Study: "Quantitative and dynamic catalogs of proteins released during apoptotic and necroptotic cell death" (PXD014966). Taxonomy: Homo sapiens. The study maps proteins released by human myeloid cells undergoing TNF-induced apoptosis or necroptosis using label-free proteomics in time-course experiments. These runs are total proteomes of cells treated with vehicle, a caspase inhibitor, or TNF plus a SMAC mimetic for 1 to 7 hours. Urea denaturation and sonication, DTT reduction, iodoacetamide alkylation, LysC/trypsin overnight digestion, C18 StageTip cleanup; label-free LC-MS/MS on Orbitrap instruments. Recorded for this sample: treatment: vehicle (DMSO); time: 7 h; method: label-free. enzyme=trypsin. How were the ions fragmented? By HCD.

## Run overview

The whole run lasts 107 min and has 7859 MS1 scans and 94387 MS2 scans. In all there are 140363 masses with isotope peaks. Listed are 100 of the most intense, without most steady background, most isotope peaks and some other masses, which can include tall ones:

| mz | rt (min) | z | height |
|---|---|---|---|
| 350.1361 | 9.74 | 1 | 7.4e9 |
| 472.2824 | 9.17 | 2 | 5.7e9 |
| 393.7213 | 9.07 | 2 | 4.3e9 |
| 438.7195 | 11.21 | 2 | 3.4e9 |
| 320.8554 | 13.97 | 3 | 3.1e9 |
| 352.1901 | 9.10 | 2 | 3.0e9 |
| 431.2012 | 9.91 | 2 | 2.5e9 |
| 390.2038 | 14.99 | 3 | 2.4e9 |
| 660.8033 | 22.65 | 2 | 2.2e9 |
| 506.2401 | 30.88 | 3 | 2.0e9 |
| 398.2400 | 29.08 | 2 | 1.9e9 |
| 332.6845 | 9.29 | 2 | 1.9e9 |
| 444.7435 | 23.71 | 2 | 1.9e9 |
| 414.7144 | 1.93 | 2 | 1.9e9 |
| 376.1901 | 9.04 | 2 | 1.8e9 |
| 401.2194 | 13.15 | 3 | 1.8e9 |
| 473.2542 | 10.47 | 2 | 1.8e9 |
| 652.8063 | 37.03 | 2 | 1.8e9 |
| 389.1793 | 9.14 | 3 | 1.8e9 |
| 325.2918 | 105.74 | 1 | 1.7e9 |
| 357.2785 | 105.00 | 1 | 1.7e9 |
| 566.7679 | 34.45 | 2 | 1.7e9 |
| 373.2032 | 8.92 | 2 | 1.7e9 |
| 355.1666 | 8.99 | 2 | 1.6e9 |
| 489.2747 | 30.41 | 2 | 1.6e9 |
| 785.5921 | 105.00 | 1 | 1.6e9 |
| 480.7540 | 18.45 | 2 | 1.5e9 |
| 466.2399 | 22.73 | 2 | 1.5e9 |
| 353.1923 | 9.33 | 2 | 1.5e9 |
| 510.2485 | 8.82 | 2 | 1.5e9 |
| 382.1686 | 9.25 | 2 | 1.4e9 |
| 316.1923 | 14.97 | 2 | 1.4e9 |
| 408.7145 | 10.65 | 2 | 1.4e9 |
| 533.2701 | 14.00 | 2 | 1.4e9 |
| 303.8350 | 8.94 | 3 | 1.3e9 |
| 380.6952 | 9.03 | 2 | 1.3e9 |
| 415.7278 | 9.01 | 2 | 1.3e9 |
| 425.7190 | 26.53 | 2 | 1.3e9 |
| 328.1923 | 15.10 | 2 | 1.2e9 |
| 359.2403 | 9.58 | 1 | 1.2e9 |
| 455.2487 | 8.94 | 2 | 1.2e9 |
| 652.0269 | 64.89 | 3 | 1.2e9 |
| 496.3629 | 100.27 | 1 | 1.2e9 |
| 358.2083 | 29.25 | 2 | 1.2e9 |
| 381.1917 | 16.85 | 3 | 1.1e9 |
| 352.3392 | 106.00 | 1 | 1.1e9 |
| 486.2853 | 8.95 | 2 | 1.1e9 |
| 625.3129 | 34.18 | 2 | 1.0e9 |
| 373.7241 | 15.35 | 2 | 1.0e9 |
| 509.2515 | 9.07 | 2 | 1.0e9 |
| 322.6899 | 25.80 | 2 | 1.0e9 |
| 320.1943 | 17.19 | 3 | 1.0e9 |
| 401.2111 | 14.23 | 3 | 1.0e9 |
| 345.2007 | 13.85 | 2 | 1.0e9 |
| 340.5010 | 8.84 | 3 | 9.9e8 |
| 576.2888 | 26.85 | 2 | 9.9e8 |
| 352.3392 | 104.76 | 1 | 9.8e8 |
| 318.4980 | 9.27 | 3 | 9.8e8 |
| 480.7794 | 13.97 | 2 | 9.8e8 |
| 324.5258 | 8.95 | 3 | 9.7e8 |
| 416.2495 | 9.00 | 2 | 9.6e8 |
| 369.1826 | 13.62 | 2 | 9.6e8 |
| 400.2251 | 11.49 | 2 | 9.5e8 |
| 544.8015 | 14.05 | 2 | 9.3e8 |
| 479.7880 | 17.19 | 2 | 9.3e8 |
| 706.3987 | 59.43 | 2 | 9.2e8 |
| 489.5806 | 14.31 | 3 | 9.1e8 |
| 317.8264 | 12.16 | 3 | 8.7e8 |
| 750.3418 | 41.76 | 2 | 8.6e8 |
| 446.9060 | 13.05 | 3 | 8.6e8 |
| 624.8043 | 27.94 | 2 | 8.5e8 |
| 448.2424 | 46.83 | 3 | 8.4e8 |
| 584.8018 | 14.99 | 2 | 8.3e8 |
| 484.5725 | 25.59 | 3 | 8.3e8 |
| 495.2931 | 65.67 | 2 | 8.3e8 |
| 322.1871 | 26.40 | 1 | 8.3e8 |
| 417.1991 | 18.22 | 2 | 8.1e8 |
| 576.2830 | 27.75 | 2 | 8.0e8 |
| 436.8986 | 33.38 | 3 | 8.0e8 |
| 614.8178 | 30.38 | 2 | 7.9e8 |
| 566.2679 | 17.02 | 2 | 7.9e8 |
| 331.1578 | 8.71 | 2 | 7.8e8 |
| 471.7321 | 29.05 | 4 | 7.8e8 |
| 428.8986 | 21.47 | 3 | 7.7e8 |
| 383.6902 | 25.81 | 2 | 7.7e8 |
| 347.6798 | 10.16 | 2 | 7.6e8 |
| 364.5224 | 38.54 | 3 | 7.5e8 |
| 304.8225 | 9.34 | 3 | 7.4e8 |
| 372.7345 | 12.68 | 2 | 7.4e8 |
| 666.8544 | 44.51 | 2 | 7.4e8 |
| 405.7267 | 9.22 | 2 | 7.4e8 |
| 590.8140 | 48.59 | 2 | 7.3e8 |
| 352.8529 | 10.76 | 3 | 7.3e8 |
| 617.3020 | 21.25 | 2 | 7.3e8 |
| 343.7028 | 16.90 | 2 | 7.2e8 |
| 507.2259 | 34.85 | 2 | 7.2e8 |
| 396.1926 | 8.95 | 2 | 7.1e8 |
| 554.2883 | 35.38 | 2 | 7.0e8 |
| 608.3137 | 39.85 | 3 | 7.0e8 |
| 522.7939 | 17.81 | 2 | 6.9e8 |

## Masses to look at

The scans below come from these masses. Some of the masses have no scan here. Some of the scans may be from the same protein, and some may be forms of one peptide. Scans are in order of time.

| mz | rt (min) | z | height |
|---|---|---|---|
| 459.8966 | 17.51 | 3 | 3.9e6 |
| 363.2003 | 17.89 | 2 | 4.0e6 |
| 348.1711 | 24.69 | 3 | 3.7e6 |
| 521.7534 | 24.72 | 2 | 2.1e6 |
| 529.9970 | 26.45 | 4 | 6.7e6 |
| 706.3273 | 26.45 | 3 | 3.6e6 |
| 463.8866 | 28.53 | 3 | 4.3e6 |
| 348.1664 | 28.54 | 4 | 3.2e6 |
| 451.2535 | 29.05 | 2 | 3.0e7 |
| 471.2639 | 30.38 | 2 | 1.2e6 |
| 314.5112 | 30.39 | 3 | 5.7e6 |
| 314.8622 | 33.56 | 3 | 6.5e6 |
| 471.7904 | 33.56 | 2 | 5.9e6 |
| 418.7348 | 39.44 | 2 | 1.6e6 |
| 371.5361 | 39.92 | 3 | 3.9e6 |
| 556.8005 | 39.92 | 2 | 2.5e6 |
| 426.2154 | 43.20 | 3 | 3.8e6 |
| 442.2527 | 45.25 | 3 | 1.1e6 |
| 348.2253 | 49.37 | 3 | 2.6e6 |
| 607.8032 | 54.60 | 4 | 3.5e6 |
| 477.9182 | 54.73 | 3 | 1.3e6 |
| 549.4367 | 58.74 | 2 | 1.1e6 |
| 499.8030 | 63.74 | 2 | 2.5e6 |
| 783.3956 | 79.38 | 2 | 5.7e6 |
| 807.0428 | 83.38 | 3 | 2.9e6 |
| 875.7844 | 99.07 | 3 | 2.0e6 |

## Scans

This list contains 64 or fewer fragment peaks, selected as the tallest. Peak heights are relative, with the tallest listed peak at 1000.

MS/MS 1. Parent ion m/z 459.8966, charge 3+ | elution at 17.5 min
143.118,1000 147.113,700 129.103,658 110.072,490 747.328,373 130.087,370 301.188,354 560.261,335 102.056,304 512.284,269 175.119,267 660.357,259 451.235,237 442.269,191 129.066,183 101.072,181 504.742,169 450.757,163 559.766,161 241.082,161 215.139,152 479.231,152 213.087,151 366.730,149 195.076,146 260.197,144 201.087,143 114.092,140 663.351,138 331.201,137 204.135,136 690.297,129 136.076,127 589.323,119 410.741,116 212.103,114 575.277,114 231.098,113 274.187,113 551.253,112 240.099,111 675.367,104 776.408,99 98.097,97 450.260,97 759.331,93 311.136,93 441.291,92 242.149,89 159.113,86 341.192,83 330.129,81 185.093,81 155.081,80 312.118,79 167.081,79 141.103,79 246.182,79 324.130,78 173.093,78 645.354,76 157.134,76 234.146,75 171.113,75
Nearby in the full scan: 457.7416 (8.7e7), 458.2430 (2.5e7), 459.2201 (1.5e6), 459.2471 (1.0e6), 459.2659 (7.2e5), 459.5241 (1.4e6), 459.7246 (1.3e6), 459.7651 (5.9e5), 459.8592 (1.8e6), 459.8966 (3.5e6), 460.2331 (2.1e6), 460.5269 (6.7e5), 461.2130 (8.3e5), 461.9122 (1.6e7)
Interpreted peaks: y1 = 147.113, y2 = 204.135, y3 = 301.188, y5 = 512.284, y9 2+ = 504.742, b2 = 129.066, b3 = 242.149, y1-H2O = 129.103, y1-NH3 = 130.087, y10-H2O 2+ = 559.766, y10-NH3 2+ = 560.261, a2 = 101.072, imm(E) = 102.056, imm(H) = 110.072
Match: AGIQTEEHPNPGK [near certain]
From: E3 ubiquitin-protein ligase DTX3L (DTX3L, Q8TDB6)

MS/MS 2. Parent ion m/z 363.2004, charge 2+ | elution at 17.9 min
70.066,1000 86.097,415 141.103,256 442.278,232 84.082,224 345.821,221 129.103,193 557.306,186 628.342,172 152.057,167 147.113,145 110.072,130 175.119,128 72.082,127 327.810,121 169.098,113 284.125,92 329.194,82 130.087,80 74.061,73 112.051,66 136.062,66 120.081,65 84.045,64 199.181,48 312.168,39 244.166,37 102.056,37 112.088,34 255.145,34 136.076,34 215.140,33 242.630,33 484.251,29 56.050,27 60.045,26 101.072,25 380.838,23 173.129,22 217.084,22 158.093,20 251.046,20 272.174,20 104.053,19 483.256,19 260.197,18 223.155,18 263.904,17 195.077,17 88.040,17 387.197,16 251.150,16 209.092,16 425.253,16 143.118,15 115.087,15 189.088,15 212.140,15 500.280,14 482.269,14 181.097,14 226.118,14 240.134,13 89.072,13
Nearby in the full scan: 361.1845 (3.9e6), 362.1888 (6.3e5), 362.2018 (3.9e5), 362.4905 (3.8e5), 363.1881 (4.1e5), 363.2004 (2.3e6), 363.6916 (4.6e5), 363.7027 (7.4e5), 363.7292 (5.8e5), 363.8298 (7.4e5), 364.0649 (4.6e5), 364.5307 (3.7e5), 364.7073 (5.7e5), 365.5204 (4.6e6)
Interpreted peaks: y1 = 175.119, y2 = 272.174, y3 = 329.194, y4 = 442.278, y5 = 557.306, y6 = 628.342, b2 = 169.098, b3 = 284.125, y1-NH3 = 158.093, y2-NH3 = 255.145, y3-NH3 = 312.168, y4-NH3 = 425.253, a2 = 141.103, imm(P) = 70.066, imm(L/I) = 86.097, imm(D) = 88.040, imm(R-NH3) = 112.088
Match: PADLGPR [very likely]; PADIGPR [long shot]
Mass alone cannot separate the I and L versions.
From: tRNA-dihydrouridine(47) synthase [NAD(P)(+)]-like (DUS3L, Q96G46) (or a close relative)

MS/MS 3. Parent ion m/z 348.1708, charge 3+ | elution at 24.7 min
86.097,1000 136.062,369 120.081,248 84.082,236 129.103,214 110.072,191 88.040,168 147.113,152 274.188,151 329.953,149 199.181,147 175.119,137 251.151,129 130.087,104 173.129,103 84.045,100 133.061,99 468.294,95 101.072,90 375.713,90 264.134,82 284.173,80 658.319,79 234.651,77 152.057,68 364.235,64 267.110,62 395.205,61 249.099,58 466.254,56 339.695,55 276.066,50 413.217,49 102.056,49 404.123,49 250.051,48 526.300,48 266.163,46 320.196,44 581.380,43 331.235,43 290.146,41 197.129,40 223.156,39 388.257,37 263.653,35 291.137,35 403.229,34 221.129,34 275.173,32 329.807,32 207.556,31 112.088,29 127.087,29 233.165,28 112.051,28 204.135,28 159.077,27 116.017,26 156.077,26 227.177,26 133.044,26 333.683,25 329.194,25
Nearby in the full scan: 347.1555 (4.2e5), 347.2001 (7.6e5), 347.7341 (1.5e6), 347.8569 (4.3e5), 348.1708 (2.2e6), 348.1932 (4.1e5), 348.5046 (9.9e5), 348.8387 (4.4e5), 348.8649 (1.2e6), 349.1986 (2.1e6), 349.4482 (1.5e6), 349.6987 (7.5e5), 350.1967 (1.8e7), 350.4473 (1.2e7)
Interpreted peaks: y1 = 147.113, y2 = 284.173, y3 = 413.217, y4 = 526.300, y4 2+ = 263.653, y5 2+ = 320.196, b2 = 276.066, b3 = 404.123, y1-H2O = 129.103, y1-NH3 = 130.087, y2-H2O = 266.163, y3-H2O = 395.205, y6-NH3 2+ = 375.713, a1 = 88.040, imm(E-H2O) = 84.045, imm(K-NH3) = 84.082, imm(L/I) = 86.097, imm(Q) = 101.072, imm(E) = 102.056, imm(H) = 110.072, imm(C(cam)) = 133.044
Match: DC[+57.0215]QLLEHK [near certain]
From: E3 ubiquitin-protein ligase TRIM33 (TRIM33, Q9UPN9) (or a close relative)

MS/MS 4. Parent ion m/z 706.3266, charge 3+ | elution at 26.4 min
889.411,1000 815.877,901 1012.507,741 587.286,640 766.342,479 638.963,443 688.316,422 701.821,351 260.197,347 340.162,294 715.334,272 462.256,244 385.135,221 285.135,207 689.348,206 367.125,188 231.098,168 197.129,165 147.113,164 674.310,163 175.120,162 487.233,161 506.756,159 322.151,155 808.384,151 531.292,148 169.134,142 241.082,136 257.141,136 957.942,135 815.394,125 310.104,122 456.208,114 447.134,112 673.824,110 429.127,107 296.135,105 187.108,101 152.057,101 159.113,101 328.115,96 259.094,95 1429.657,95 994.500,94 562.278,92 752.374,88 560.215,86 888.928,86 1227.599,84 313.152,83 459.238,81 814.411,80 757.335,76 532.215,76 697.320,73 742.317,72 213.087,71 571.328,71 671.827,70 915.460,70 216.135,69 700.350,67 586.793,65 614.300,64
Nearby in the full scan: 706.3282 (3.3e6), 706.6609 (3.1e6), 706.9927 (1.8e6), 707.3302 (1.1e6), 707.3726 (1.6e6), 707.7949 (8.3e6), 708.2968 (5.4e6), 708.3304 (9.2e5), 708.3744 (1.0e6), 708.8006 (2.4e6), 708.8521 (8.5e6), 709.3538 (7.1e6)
Interpreted peaks: y1 = 147.113, y2 = 260.197, y5 = 571.328, y7 = 814.411, y8 = 915.460, y9 = 1012.507, y9 2+ = 506.756, y11 = 1227.599, y11 2+ = 614.300, y13 = 1429.657, y13 2+ = 715.334, y15 2+ = 808.384, b2 = 259.094, b7 = 688.316, y9-H2O = 994.500, y10-NH3 2+ = 562.278, b2-H2O = 241.082, b3-H2O = 328.115, b4-H2O = 385.135, b8-H2O = 757.335, a2 = 231.098, int SQP = 313.152
Match: EESGVSVSN[+0.9840]SQPTNESHSIK [near certain]
From: Equilibrative nucleoside transporter 1 (SLC29A1, Q99808)

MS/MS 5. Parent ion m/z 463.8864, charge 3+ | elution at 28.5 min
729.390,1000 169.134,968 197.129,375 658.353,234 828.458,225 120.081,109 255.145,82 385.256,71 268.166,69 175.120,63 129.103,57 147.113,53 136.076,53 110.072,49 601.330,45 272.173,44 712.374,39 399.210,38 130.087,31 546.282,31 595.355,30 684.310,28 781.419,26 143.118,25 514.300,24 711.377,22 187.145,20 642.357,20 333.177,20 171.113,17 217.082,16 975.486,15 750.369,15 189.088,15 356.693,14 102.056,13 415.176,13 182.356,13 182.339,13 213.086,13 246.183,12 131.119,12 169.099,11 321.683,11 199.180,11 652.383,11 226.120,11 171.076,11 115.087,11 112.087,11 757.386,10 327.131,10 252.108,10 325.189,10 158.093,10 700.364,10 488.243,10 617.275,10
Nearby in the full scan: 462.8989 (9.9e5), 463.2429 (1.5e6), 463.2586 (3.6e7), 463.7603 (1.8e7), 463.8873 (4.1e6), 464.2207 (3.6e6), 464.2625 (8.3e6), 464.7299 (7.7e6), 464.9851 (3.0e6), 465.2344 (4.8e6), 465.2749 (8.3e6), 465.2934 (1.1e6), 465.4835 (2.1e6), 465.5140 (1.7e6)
Interpreted peaks: y1 = 175.120, y3 = 399.210, y4 = 546.282, y6 = 750.369, y8 = 975.486, y8 2+ = 488.243, b3 = 415.176, y1-NH3 = 158.093, imm(H) = 110.072, imm(R-NH3) = 112.087, imm(F) = 120.081, imm(Y) = 136.076
Match: YNHPQGFFSHR [very likely]
From: THO complex subunit 5 (THOC5, Q13769)
Likely also present: PVAGSELPR [z=2] - b2 = 197.129, b3 = 268.166, y2 = 272.173, b4 = 325.189, y3 = 385.256, y4 = 514.300, y5 = 601.330, y6 = 658.353, y7 = 729.390, y8 = 828.458

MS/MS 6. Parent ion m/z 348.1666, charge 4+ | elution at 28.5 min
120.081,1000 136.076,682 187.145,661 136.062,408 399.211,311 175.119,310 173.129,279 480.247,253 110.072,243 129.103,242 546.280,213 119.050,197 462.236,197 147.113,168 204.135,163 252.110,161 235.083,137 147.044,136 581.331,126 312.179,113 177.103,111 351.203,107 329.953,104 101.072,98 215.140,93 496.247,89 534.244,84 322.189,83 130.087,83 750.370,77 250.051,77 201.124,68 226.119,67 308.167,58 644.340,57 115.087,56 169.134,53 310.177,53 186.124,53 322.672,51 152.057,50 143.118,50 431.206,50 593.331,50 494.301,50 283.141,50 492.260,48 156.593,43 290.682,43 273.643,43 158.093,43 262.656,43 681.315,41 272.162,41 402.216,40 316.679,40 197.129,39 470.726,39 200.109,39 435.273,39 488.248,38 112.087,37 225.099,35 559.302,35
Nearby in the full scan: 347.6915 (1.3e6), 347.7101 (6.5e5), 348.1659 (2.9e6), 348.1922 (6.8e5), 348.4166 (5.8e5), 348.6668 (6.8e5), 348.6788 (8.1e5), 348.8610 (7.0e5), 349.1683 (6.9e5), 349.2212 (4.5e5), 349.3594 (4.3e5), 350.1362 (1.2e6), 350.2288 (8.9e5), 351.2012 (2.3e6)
Same neutral mass as scan 5, in a different charge state and at about the same time. Shared peaks include that scan's y1, y3, y4, y6 and y8 2+.
Interpreted peaks: y1 = 175.119, y2 = 312.179, y2 2+ = 156.593, y3 = 399.211, y3 2+ = 200.109, y4 = 546.280, y4 2+ = 273.643, y6 = 750.370, y8 2+ = 488.248, y1-NH3 = 158.093, y7-NH3 2+ = 431.206, int PQG = 283.141, imm(Q) = 101.072, imm(H) = 110.072, imm(R-NH3) = 112.087, imm(F) = 120.081, imm(Y) = 136.076
Match: YNHPQGFFSHR [near certain]
From: THO complex subunit 5 (THOC5, Q13769)

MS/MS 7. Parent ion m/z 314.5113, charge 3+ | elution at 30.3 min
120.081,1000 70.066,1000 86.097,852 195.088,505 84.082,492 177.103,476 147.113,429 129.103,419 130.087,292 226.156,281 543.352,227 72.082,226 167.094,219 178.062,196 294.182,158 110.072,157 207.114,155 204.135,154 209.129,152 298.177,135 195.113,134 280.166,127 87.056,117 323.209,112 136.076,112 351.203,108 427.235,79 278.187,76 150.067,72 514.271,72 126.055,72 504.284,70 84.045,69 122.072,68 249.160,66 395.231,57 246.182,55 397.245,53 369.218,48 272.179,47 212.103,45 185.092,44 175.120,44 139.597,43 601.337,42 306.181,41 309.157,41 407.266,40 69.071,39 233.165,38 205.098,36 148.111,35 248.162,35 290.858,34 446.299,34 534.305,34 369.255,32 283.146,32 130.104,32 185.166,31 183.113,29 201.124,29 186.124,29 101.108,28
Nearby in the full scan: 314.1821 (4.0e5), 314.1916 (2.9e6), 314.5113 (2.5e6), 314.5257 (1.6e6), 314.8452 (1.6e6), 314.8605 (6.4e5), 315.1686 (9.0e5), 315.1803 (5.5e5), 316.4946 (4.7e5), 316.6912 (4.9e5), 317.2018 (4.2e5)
Interpreted peaks: y1 = 147.113, y2 = 246.182, y4 = 446.299, y5 = 543.352, y5 2+ = 272.179, y7 2+ = 369.218, b2 = 205.098, y1-H2O = 129.103, y1-NH3 = 130.087, a2 = 177.103, int GH-CO = 167.094, int SL-H2O = 183.113, int PS = 185.092, int GH = 195.088, int SL = 201.124, int PSL-H2O = 280.166, int PSL = 298.177, int PSLV = 397.245, imm(P) = 70.066, imm(V) = 72.082, imm(K-NH3) = 84.082, imm(L/I) = 86.097, imm(K) = 101.108, imm(H) = 110.072, imm(F) = 120.081, y1-H2O iso1 = 130.104
Match: GFGHPSLVK [near certain]
From: Kynurenine--oxoglutarate transaminase 3 (KYAT3, Q6YP21)

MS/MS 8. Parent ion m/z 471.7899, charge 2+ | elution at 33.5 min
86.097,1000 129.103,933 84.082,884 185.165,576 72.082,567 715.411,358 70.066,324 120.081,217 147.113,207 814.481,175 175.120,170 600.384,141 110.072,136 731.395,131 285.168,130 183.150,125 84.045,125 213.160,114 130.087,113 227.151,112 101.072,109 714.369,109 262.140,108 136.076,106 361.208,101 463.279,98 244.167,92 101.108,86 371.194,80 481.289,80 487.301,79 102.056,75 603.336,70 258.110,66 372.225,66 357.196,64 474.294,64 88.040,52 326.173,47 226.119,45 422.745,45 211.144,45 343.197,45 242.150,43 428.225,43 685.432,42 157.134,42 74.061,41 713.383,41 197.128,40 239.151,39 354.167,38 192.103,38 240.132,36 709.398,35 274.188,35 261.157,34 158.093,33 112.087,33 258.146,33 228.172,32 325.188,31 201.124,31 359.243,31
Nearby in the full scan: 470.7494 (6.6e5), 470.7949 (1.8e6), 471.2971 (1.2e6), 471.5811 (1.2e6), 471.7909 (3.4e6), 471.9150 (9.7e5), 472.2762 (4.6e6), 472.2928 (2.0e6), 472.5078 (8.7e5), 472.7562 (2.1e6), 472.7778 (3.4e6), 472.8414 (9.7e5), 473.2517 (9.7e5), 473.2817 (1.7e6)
Interpreted peaks: y1 = 175.120, y3 = 359.243, y4 = 487.301, y5 = 600.384, y6 = 715.411, y7 = 814.481, b2 = 228.172, b3 = 343.197, y1-NH3 = 158.093, b2-NH3 = 211.144, b3-H2O = 325.188, b3-NH3 = 326.173, a1 = 101.108, p-NH3 2+ = 463.279, imm(V) = 72.082, imm(Q-NH3) = 84.045, imm(K-NH3) = 84.082, imm(L/I) = 86.097, imm(D) = 88.040, imm(Q) = 101.072, imm(R-NH3) = 112.087
Match: KVDIQALR [near certain]
From: Unconventional myosin-If (MYO1F, O00160)
Likely also present: VIQEIVDK [z=2] - y1 = 147.113, b2 = 213.160, y2 = 262.140, y3 = 361.208, y4 = 474.294, y5 = 603.336, y6 = 731.395

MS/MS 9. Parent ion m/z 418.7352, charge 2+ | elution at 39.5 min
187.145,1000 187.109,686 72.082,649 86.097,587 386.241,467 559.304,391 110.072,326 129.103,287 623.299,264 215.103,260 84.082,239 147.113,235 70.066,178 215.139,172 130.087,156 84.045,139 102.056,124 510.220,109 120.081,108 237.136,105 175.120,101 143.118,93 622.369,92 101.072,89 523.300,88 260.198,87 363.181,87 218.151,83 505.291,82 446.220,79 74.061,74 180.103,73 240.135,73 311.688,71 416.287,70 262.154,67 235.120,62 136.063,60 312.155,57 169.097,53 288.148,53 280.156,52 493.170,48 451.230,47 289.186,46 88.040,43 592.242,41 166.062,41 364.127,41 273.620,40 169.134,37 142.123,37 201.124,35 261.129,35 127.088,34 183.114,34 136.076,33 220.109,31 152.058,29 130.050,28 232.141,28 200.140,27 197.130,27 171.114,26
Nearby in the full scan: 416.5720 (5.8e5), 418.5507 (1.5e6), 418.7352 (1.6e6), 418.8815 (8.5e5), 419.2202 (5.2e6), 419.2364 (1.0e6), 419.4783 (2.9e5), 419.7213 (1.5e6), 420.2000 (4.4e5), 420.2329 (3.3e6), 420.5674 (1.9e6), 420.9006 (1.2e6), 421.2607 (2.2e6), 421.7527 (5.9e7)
Interpreted peaks: y1 = 147.113, y2 = 218.151, y3 = 289.186, y4 = 386.241, y5 = 523.300, y5 2+ = 262.154, y6 = 622.369, y6 2+ = 311.688, b2 = 215.103, b4 = 451.230, y1-H2O = 129.103, y1-NH3 = 130.087, y2-H2O = 200.140, y2-NH3 = 201.124, a1 = 88.040, a2 = 187.109, int PAA = 240.135, imm(P) = 70.066, imm(V) = 72.082, imm(K-NH3) = 84.082, imm(H) = 110.072
Match: DVVHPAAK [near certain]
From: T-complex protein 1 subunit eta (CCT7, Q99832)

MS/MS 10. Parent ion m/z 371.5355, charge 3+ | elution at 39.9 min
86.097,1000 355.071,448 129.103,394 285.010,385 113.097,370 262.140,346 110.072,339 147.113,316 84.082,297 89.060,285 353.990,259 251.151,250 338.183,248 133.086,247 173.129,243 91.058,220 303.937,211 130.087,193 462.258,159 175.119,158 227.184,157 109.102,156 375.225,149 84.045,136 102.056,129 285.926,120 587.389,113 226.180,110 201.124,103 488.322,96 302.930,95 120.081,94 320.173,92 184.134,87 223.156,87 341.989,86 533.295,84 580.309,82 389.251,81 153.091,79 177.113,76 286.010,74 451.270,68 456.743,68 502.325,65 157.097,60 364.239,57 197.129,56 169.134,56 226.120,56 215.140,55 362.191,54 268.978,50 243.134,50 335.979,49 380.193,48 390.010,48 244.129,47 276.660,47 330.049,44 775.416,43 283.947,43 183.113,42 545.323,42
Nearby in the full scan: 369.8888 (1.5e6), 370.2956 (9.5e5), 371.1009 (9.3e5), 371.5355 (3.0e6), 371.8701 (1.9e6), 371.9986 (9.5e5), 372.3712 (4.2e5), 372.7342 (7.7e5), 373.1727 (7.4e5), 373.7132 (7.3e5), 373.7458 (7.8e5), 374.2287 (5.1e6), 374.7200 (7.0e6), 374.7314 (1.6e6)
Interpreted peaks: y1 = 147.113, y2 = 262.140, y3 = 375.225, y4 = 462.258, y5 = 533.295, y7 = 775.416, y8 2+ = 456.743, b2 = 201.124, b3 = 338.183, b4 = 451.270, b5 = 580.309, y1-H2O = 129.103, y1-NH3 = 130.087, y2-H2O = 244.129, b2-H2O = 183.113, b3-H2O = 320.173, a2 = 173.129, int HLE = 380.193, imm(E-H2O) = 84.045, imm(K-NH3) = 84.082, imm(L/I) = 86.097, imm(E) = 102.056, imm(H) = 110.072
Match: SLHLEASLDK [near certain]
From: Beta-arrestin-2 (ARRB2, P32121)

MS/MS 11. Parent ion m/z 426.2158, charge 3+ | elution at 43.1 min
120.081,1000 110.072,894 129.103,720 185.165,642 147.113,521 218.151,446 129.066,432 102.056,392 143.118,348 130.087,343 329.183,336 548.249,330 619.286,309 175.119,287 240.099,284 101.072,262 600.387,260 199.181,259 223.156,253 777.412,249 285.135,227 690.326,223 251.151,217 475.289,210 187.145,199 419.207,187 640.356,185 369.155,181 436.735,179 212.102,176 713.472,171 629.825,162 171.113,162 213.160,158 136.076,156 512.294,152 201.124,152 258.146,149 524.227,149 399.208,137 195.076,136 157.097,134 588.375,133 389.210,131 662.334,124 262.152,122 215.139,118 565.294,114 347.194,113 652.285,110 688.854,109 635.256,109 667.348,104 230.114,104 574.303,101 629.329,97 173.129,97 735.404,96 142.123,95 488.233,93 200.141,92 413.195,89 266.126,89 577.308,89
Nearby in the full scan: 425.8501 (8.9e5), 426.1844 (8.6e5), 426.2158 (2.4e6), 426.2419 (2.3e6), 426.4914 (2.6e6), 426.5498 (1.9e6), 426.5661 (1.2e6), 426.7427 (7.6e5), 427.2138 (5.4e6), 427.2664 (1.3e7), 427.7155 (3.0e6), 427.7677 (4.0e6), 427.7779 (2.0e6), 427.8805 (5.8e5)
Interpreted peaks: y1 = 147.113, y2 = 218.151, y3 = 347.194, y6 = 735.404, y7 2+ = 436.735, y9 2+ = 574.303, y1-H2O = 129.103, y1-NH3 = 130.087, y2-H2O = 200.141, y2-NH3 = 201.124, y3-H2O = 329.183, y9-H2O 2+ = 565.294, b2-H2O = 240.099, b4-H2O = 524.227, b5-H2O = 652.285, a1 = 102.056, a2 = 230.114, int QFH = 413.195, imm(Q) = 101.072, imm(H) = 110.072, imm(F) = 120.081
Match: EQFHQFLEAK [near certain]
From: tRNA-dihydrouridine(47) synthase [NAD(P)(+)]-like (DUS3L, Q96G46)

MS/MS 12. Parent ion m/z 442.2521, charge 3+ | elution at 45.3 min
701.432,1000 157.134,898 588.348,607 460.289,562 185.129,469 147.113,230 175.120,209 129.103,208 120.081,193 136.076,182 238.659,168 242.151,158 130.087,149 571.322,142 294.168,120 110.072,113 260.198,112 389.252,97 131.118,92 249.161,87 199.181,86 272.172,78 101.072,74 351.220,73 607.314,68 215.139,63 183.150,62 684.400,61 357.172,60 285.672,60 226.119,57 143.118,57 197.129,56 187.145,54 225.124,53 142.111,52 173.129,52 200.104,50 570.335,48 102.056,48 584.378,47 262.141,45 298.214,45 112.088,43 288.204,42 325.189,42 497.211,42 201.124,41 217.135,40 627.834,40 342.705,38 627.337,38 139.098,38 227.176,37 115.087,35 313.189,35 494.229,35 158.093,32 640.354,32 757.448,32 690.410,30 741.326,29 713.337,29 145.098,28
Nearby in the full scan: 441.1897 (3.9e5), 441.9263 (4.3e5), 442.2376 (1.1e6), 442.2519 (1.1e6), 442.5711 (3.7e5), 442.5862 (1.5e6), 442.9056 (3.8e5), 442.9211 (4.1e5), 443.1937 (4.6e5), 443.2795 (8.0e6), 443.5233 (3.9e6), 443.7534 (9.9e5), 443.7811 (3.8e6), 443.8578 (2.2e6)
Interpreted peaks: y1 = 147.113, y2 = 260.198, b2 = 294.168, b6 = 690.410, y1-H2O = 129.103, y1-NH3 = 130.087, y7-CH4SO = 757.448, imm(H) = 110.072, imm(R-NH3) = 112.088
Match: RHPLSVM[+15.9949]LDLK [very likely]
From: THO complex subunit 5 (THOC5, Q13769)

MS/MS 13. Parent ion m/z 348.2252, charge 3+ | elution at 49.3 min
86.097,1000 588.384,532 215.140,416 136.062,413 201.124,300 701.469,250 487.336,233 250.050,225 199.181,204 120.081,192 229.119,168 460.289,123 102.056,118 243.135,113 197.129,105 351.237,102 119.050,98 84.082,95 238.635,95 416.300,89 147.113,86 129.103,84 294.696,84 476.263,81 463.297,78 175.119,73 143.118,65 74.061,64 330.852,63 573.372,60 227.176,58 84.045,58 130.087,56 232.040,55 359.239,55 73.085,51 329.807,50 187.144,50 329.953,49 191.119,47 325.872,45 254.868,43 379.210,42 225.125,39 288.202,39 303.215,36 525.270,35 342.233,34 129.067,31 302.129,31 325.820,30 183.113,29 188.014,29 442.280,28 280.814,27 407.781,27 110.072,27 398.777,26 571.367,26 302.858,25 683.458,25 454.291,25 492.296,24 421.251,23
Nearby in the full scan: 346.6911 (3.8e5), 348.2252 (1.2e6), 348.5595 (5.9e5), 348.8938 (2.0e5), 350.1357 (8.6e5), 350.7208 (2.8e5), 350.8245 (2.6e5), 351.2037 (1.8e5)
Interpreted peaks: y1 = 147.113, y1 2+ = 74.061, y2 = 303.215, y3 = 416.300, y4 = 487.336, y5 = 588.384, y5 2+ = 294.696, y6 = 701.469, y6 2+ = 351.237, y7 2+ = 407.781, b2 = 229.119, y1-H2O = 129.103, y1-NH3 = 130.087, y6-H2O = 683.458, y6-H2O 2+ = 342.233, y7-H2O 2+ = 398.777, y8-H2O 2+ = 463.297, a2 = 201.124, int LT-CO = 187.144, int LT-H2O = 197.129, int IL-CO = 199.181, int LT = 215.140, int EI-H2O = 225.125, int IL = 227.176, int EI = 243.135, int TALR = 442.280, imm(E-H2O) = 84.045, imm(K-NH3) = 84.082, imm(L/I) = 86.097, imm(E) = 102.056
Match: VEILTALRK [near certain]
From: Protein LZIC (LZIC, Q8WZA0)

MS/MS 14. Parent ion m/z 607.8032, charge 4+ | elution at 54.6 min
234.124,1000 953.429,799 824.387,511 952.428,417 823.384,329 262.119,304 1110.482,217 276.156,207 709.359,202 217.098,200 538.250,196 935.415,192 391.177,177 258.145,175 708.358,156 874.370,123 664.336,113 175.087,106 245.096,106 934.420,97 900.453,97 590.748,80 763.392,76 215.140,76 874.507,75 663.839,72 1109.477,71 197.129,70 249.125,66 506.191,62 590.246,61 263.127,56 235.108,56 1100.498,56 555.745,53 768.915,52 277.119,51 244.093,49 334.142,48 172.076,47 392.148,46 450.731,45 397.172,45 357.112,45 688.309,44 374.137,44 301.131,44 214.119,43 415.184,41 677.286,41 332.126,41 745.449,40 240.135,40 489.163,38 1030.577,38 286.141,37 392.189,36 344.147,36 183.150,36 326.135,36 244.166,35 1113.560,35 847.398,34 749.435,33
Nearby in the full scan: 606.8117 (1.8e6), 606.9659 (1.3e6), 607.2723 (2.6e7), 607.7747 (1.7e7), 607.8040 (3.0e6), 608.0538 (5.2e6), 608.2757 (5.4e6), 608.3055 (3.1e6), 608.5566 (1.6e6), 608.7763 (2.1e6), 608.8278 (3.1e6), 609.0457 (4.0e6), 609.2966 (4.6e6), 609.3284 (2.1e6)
Interpreted peaks: y6 = 664.336, y7 = 763.392, y8 = 900.453, y8 2+ = 450.731, y10 = 1113.560, y12 2+ = 663.839, y14 2+ = 768.915, b5-H2O = 688.309, b7-H2O = 874.370, b14-H2O 2+ = 824.387, a2 = 215.140
Match: ELYYHGEPLNVNVHVTNNSTK [very likely]
From: Beta-arrestin-2 (ARRB2, P32121)
Likely also present: NFEDVAFDEK [z=2] - b2 = 262.119, y2 = 276.156, b4 = 506.191, y4 = 538.250, y6 = 708.358, y7 = 823.384, y8 = 952.428

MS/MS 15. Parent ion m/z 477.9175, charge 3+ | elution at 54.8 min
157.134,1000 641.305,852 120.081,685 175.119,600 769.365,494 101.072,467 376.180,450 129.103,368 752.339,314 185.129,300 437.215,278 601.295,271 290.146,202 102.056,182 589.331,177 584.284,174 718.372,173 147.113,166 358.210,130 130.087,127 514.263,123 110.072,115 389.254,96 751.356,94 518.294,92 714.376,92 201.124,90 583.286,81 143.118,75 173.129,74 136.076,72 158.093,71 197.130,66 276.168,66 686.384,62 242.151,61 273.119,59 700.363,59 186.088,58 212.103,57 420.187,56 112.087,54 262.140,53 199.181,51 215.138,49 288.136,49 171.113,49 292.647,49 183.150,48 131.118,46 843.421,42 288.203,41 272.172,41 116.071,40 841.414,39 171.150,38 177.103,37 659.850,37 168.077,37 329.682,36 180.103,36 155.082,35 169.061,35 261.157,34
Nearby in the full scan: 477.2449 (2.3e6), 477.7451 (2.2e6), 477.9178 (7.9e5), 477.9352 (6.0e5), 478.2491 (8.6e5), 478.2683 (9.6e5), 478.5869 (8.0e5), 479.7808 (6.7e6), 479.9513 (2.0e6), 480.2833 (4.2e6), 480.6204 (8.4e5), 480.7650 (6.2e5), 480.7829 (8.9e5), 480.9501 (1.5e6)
Interpreted peaks: y1 = 175.119, y2 = 276.168, y3 = 389.254, y4 = 518.294, y5 = 589.331, y6 = 718.372, b4 = 514.263, b5 = 601.295, b6 = 714.376, b7 = 843.421, y1-NH3 = 158.093, y6-H2O = 700.363, b5-H2O = 583.286, a6 = 686.384, imm(E) = 102.056, imm(R-NH3) = 112.087
Match: RELDSIEAELTR [near certain]
From: HAUS augmin-like complex subunit 1 (HAUS1, Q96CS2)
Likely also present: ALQGFFDR [z=2] - b2 = 185.129, y2 = 290.146, y3 = 437.215, y4 = 584.284, y5 = 641.305, y6 = 769.365

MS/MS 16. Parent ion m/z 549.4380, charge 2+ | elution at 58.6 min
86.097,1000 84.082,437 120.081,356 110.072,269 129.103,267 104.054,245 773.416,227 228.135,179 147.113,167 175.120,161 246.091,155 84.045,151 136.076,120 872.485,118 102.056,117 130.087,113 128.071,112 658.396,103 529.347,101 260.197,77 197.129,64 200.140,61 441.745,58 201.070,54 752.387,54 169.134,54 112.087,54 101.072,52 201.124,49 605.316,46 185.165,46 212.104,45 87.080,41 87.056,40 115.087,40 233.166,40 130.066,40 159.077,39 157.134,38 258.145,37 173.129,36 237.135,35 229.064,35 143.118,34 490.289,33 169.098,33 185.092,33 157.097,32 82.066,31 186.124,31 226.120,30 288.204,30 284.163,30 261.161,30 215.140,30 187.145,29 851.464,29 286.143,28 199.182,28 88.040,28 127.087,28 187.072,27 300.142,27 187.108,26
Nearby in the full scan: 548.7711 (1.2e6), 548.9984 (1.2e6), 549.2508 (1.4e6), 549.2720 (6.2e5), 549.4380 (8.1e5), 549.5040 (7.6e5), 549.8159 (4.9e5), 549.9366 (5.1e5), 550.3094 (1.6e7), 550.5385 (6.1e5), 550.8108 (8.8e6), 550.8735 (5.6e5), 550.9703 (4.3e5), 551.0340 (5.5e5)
Interpreted peaks: none
Match: no peptide assigned

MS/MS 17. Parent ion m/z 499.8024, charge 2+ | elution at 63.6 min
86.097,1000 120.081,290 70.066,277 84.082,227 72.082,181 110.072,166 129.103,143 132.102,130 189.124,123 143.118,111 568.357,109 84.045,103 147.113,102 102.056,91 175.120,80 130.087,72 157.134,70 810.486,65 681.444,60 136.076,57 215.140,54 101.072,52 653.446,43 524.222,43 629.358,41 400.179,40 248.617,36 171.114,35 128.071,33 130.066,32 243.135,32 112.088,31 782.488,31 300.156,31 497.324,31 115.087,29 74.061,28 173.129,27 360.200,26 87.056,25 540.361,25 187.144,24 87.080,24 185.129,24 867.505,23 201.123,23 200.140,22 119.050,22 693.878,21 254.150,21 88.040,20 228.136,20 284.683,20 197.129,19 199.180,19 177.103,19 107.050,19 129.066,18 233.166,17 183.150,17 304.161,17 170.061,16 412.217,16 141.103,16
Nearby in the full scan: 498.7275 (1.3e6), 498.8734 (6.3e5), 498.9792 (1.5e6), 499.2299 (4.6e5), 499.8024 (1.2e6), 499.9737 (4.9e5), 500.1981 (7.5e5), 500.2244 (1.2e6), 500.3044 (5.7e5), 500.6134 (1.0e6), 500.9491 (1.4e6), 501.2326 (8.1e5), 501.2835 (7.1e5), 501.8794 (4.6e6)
Interpreted peaks: y1 = 132.102, y2 = 189.124, b4 = 497.324, b5 = 568.357, b5 2+ = 284.683, b6 = 681.444, b7 = 810.486, b8 = 867.505, y2-H2O = 171.114, y3-H2O = 300.156, a5 = 540.361, a6 = 653.446, a7 = 782.488, imm(V) = 72.082, imm(E-H2O) = 84.045, imm(L/I) = 86.097, imm(Q) = 101.072, imm(E) = 102.056, imm(R-NH3) = 112.088
Match: RVLQALEGL [near certain]
From: Small ribosomal subunit protein eS19 (RPS19, P39019)

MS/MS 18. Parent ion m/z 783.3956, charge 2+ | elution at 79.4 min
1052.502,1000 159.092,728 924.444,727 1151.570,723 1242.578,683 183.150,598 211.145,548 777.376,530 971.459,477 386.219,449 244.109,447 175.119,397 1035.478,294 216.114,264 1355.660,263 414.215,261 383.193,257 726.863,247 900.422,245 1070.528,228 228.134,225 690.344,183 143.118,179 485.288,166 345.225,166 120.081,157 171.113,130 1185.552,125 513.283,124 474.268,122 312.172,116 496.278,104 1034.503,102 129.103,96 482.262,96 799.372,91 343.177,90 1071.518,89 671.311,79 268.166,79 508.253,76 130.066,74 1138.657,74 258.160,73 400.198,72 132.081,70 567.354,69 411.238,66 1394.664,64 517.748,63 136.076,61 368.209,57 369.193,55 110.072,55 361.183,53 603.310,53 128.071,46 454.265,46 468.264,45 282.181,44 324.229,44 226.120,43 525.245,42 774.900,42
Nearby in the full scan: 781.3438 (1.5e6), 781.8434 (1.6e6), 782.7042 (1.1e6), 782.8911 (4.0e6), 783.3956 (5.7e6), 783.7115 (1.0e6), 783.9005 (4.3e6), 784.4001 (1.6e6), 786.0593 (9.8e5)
Interpreted peaks: y1 = 175.119, y3 = 361.183, y4 = 508.253, y5 = 671.311, y6 = 799.372, y7 = 900.422, y8 = 971.459, y9 = 1070.528, y10 = 1185.552, y11 = 1242.578, y12 = 1355.660, y13 2+ = 726.863, b2 = 211.145, b3 = 324.229, b5 = 496.278, y3-H2O = 343.177, a2 = 183.150, int PIG = 268.166, int PIGD = 383.193, int PIGDV = 482.262, imm(F) = 120.081, imm(Y) = 136.076
Match: LPIGDVATQYFADR [very likely]
From: T-complex protein 1 subunit eta (CCT7, Q99832)
Likely also present: GLGWVQFSSEEGLR [z=2] - b2 = 171.113, b3 = 228.134, y3 = 345.225, b4 = 414.215, y4 = 474.268, b5 = 513.283, y5 = 603.310, y6 = 690.344, y7 = 777.376, y8 = 924.444, y9 = 1052.502, y10 = 1151.570, y12 = 1394.664

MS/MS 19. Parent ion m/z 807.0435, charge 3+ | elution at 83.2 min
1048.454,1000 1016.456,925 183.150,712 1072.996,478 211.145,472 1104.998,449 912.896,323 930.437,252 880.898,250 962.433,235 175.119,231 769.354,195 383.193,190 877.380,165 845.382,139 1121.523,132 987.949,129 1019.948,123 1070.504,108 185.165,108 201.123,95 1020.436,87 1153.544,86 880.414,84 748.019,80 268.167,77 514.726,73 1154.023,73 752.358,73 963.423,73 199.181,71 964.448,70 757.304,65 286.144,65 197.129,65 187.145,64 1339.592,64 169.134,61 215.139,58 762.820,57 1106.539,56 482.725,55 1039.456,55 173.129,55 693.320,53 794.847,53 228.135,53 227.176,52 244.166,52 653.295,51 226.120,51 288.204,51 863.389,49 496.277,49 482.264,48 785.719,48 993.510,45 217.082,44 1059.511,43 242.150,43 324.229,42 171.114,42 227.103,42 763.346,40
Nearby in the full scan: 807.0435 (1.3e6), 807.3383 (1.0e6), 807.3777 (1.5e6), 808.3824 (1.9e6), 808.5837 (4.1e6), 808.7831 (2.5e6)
Compared with scan 18, this peptide measures about 853.33 Da heavier. Recurring here: scan 18's b2, b3, b5 and y1.
Interpreted peaks: y1 = 175.119, y6 = 757.304, y8 2+ = 514.726, y12 2+ = 762.820, y14 2+ = 877.380, y15 2+ = 912.896, y16 2+ = 962.433, y17 2+ = 1019.948, y18 2+ = 1048.454, y19 2+ = 1104.998, y20 3+ = 769.354, b2 = 211.145, b3 = 324.229, b5 = 496.277, y6-CH4SO = 693.320, y8-CH4SO = 964.448, y8-CH4SO 2+ = 482.725, y14-CH4SO 2+ = 845.382, y15-CH4SO 2+ = 880.898, y16-CH4SO 2+ = 930.437, y17-CH4SO 2+ = 987.949, y18-CH4SO 2+ = 1016.456, y18-H2O 2+ = 1039.456, y19-CH4SO 2+ = 1072.996, a2 = 183.150, int IG = 171.114, int PIG = 268.167, int PIGD = 383.193, int PIGDV = 482.264
Match: LPIGDVATQYFADRDM[+15.9949]FC[+57.0215]AGR [near certain]
From: T-complex protein 1 subunit eta (CCT7, Q99832)

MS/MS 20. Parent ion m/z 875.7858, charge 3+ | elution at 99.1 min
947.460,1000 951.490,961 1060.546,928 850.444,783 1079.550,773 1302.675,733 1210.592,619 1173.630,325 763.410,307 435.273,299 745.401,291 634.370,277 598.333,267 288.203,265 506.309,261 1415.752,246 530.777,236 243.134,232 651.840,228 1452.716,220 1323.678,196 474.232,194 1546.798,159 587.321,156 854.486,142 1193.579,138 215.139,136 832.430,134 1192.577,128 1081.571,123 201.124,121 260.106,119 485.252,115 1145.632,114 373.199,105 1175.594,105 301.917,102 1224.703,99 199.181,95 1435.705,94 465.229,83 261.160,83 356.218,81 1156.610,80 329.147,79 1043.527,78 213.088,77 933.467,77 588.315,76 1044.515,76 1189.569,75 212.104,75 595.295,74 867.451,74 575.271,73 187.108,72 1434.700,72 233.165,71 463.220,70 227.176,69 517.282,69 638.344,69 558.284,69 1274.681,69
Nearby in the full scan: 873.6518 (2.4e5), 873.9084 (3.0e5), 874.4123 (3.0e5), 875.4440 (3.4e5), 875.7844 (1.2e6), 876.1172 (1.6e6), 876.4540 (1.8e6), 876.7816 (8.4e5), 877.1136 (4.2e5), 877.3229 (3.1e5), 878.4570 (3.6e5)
Interpreted peaks: y2 = 288.203, y3 = 435.273, y4 = 506.309, y5 = 634.370, y6 = 763.410, y7 = 850.444, y8 = 951.490, y9 = 1079.550, y10 = 1210.592, y11 = 1323.678, y12 = 1452.716, b4 = 485.252, b5 = 598.333, b6 = 745.401, b6 2+ = 373.199, b7 = 832.430, b8 = 947.460, b8 2+ = 474.232, b9 = 1060.546, b9 2+ = 530.777, b10 = 1173.630, b10 2+ = 587.321, b11 = 1302.675, b11 2+ = 651.840, b12 = 1415.752, b13 = 1546.798, y10-H2O = 1192.577, y10-NH3 = 1193.579, y12-H2O = 1434.700, y12-NH3 = 1435.705, b8-H2O 2+ = 465.229, b9-NH3 = 1043.527, b10-NH3 = 1156.610, a10 = 1145.632, a11 = 1274.681, int LI-CO = 199.181, int IE-CO = 215.139, int LI = 227.176, int LF-CO = 233.165, int IE = 243.134, int MQ = 260.106, int LF = 261.160, int EQA = 329.147, int LIE = 356.218, int LFSD = 463.220
Match: NRDVLFSDLIELMQTSEQAFLR [near certain]
From: Unconventional myosin-If (MYO1F, O00160)

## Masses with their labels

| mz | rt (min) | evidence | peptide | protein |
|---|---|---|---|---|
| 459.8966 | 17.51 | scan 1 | AGIQTEEHPNPGK | DTX3L |
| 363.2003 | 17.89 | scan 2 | PADLGPR | DUS3L (or a close relative) |
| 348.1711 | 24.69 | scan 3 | DC[+57.0215]QLLEHK | TRIM33 (or a close relative) |
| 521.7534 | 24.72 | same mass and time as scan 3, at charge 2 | DC[+57.0215]QLLEHK | TRIM33 (or a close relative) |
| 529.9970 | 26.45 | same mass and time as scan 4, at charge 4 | EESGVSVSN[+0.9840]SQPTNESHSIK | SLC29A1 |
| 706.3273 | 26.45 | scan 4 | EESGVSVSN[+0.9840]SQPTNESHSIK | SLC29A1 |
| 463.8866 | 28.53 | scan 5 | YNHPQGFFSHR | THOC5 |
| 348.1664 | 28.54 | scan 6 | YNHPQGFFSHR | THOC5 |
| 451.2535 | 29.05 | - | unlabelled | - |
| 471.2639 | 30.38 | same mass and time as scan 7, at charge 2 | GFGHPSLVK | KYAT3 |
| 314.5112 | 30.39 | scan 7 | GFGHPSLVK | KYAT3 |
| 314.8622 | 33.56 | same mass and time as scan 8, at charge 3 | KVDIQALR | MYO1F |
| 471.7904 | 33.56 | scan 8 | KVDIQALR | MYO1F |
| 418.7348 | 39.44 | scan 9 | DVVHPAAK | CCT7 |
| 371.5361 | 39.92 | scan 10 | SLHLEASLDK | ARRB2 |
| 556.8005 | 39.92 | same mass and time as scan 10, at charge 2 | SLHLEASLDK | ARRB2 |
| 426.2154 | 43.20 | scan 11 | EQFHQFLEAK | DUS3L |
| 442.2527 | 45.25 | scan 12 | RHPLSVM[+15.9949]LDLK | THOC5 |
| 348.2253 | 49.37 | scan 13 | VEILTALRK | LZIC |
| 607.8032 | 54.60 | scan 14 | ELYYHGEPLNVNVHVTNNSTK | ARRB2 |
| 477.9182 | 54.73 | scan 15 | RELDSIEAELTR | HAUS1 |
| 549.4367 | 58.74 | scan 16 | unlabelled | - |
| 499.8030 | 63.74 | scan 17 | RVLQALEGL | RPS19 |
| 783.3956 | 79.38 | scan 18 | LPIGDVATQYFADR | CCT7 |
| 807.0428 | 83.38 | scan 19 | LPIGDVATQYFADRDM[+15.9949]FC[+57.0215]AGR | CCT7 |
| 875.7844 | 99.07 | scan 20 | NRDVLFSDLIELMQTSEQAFLR | MYO1F |

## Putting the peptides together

- Scans 2 and 11: 2 peptides of tRNA-dihydrouridine(47) synthase [NAD(P)(+)]-like (DUS3L, Q96G46). These scans cover residues 39-48 and 155-161 of its 650 residues. 1 of the peptides could also come from a close relative.
- Scans 5, 6 and 12: 2 peptides of THO complex subunit 5 (THOC5, Q13769). These scans cover residues 343-353 and 673-683 of its 683 residues.
- Scans 8 and 20: 2 peptides of Unconventional myosin-If (MYO1F, O00160). These scans cover residues 520-541 and 813-820 of its 1098 residues.
- Scans 9, 18 and 19: 3 peptides of T-complex protein 1 subunit eta (CCT7, Q99832). These scans cover residues 70-77 and 293-313 of its 543 residues.
- Scans 10 and 14: 2 peptides of Beta-arrestin-2 (ARRB2, P32121). These scans cover residues 197-227 of its 409 residues.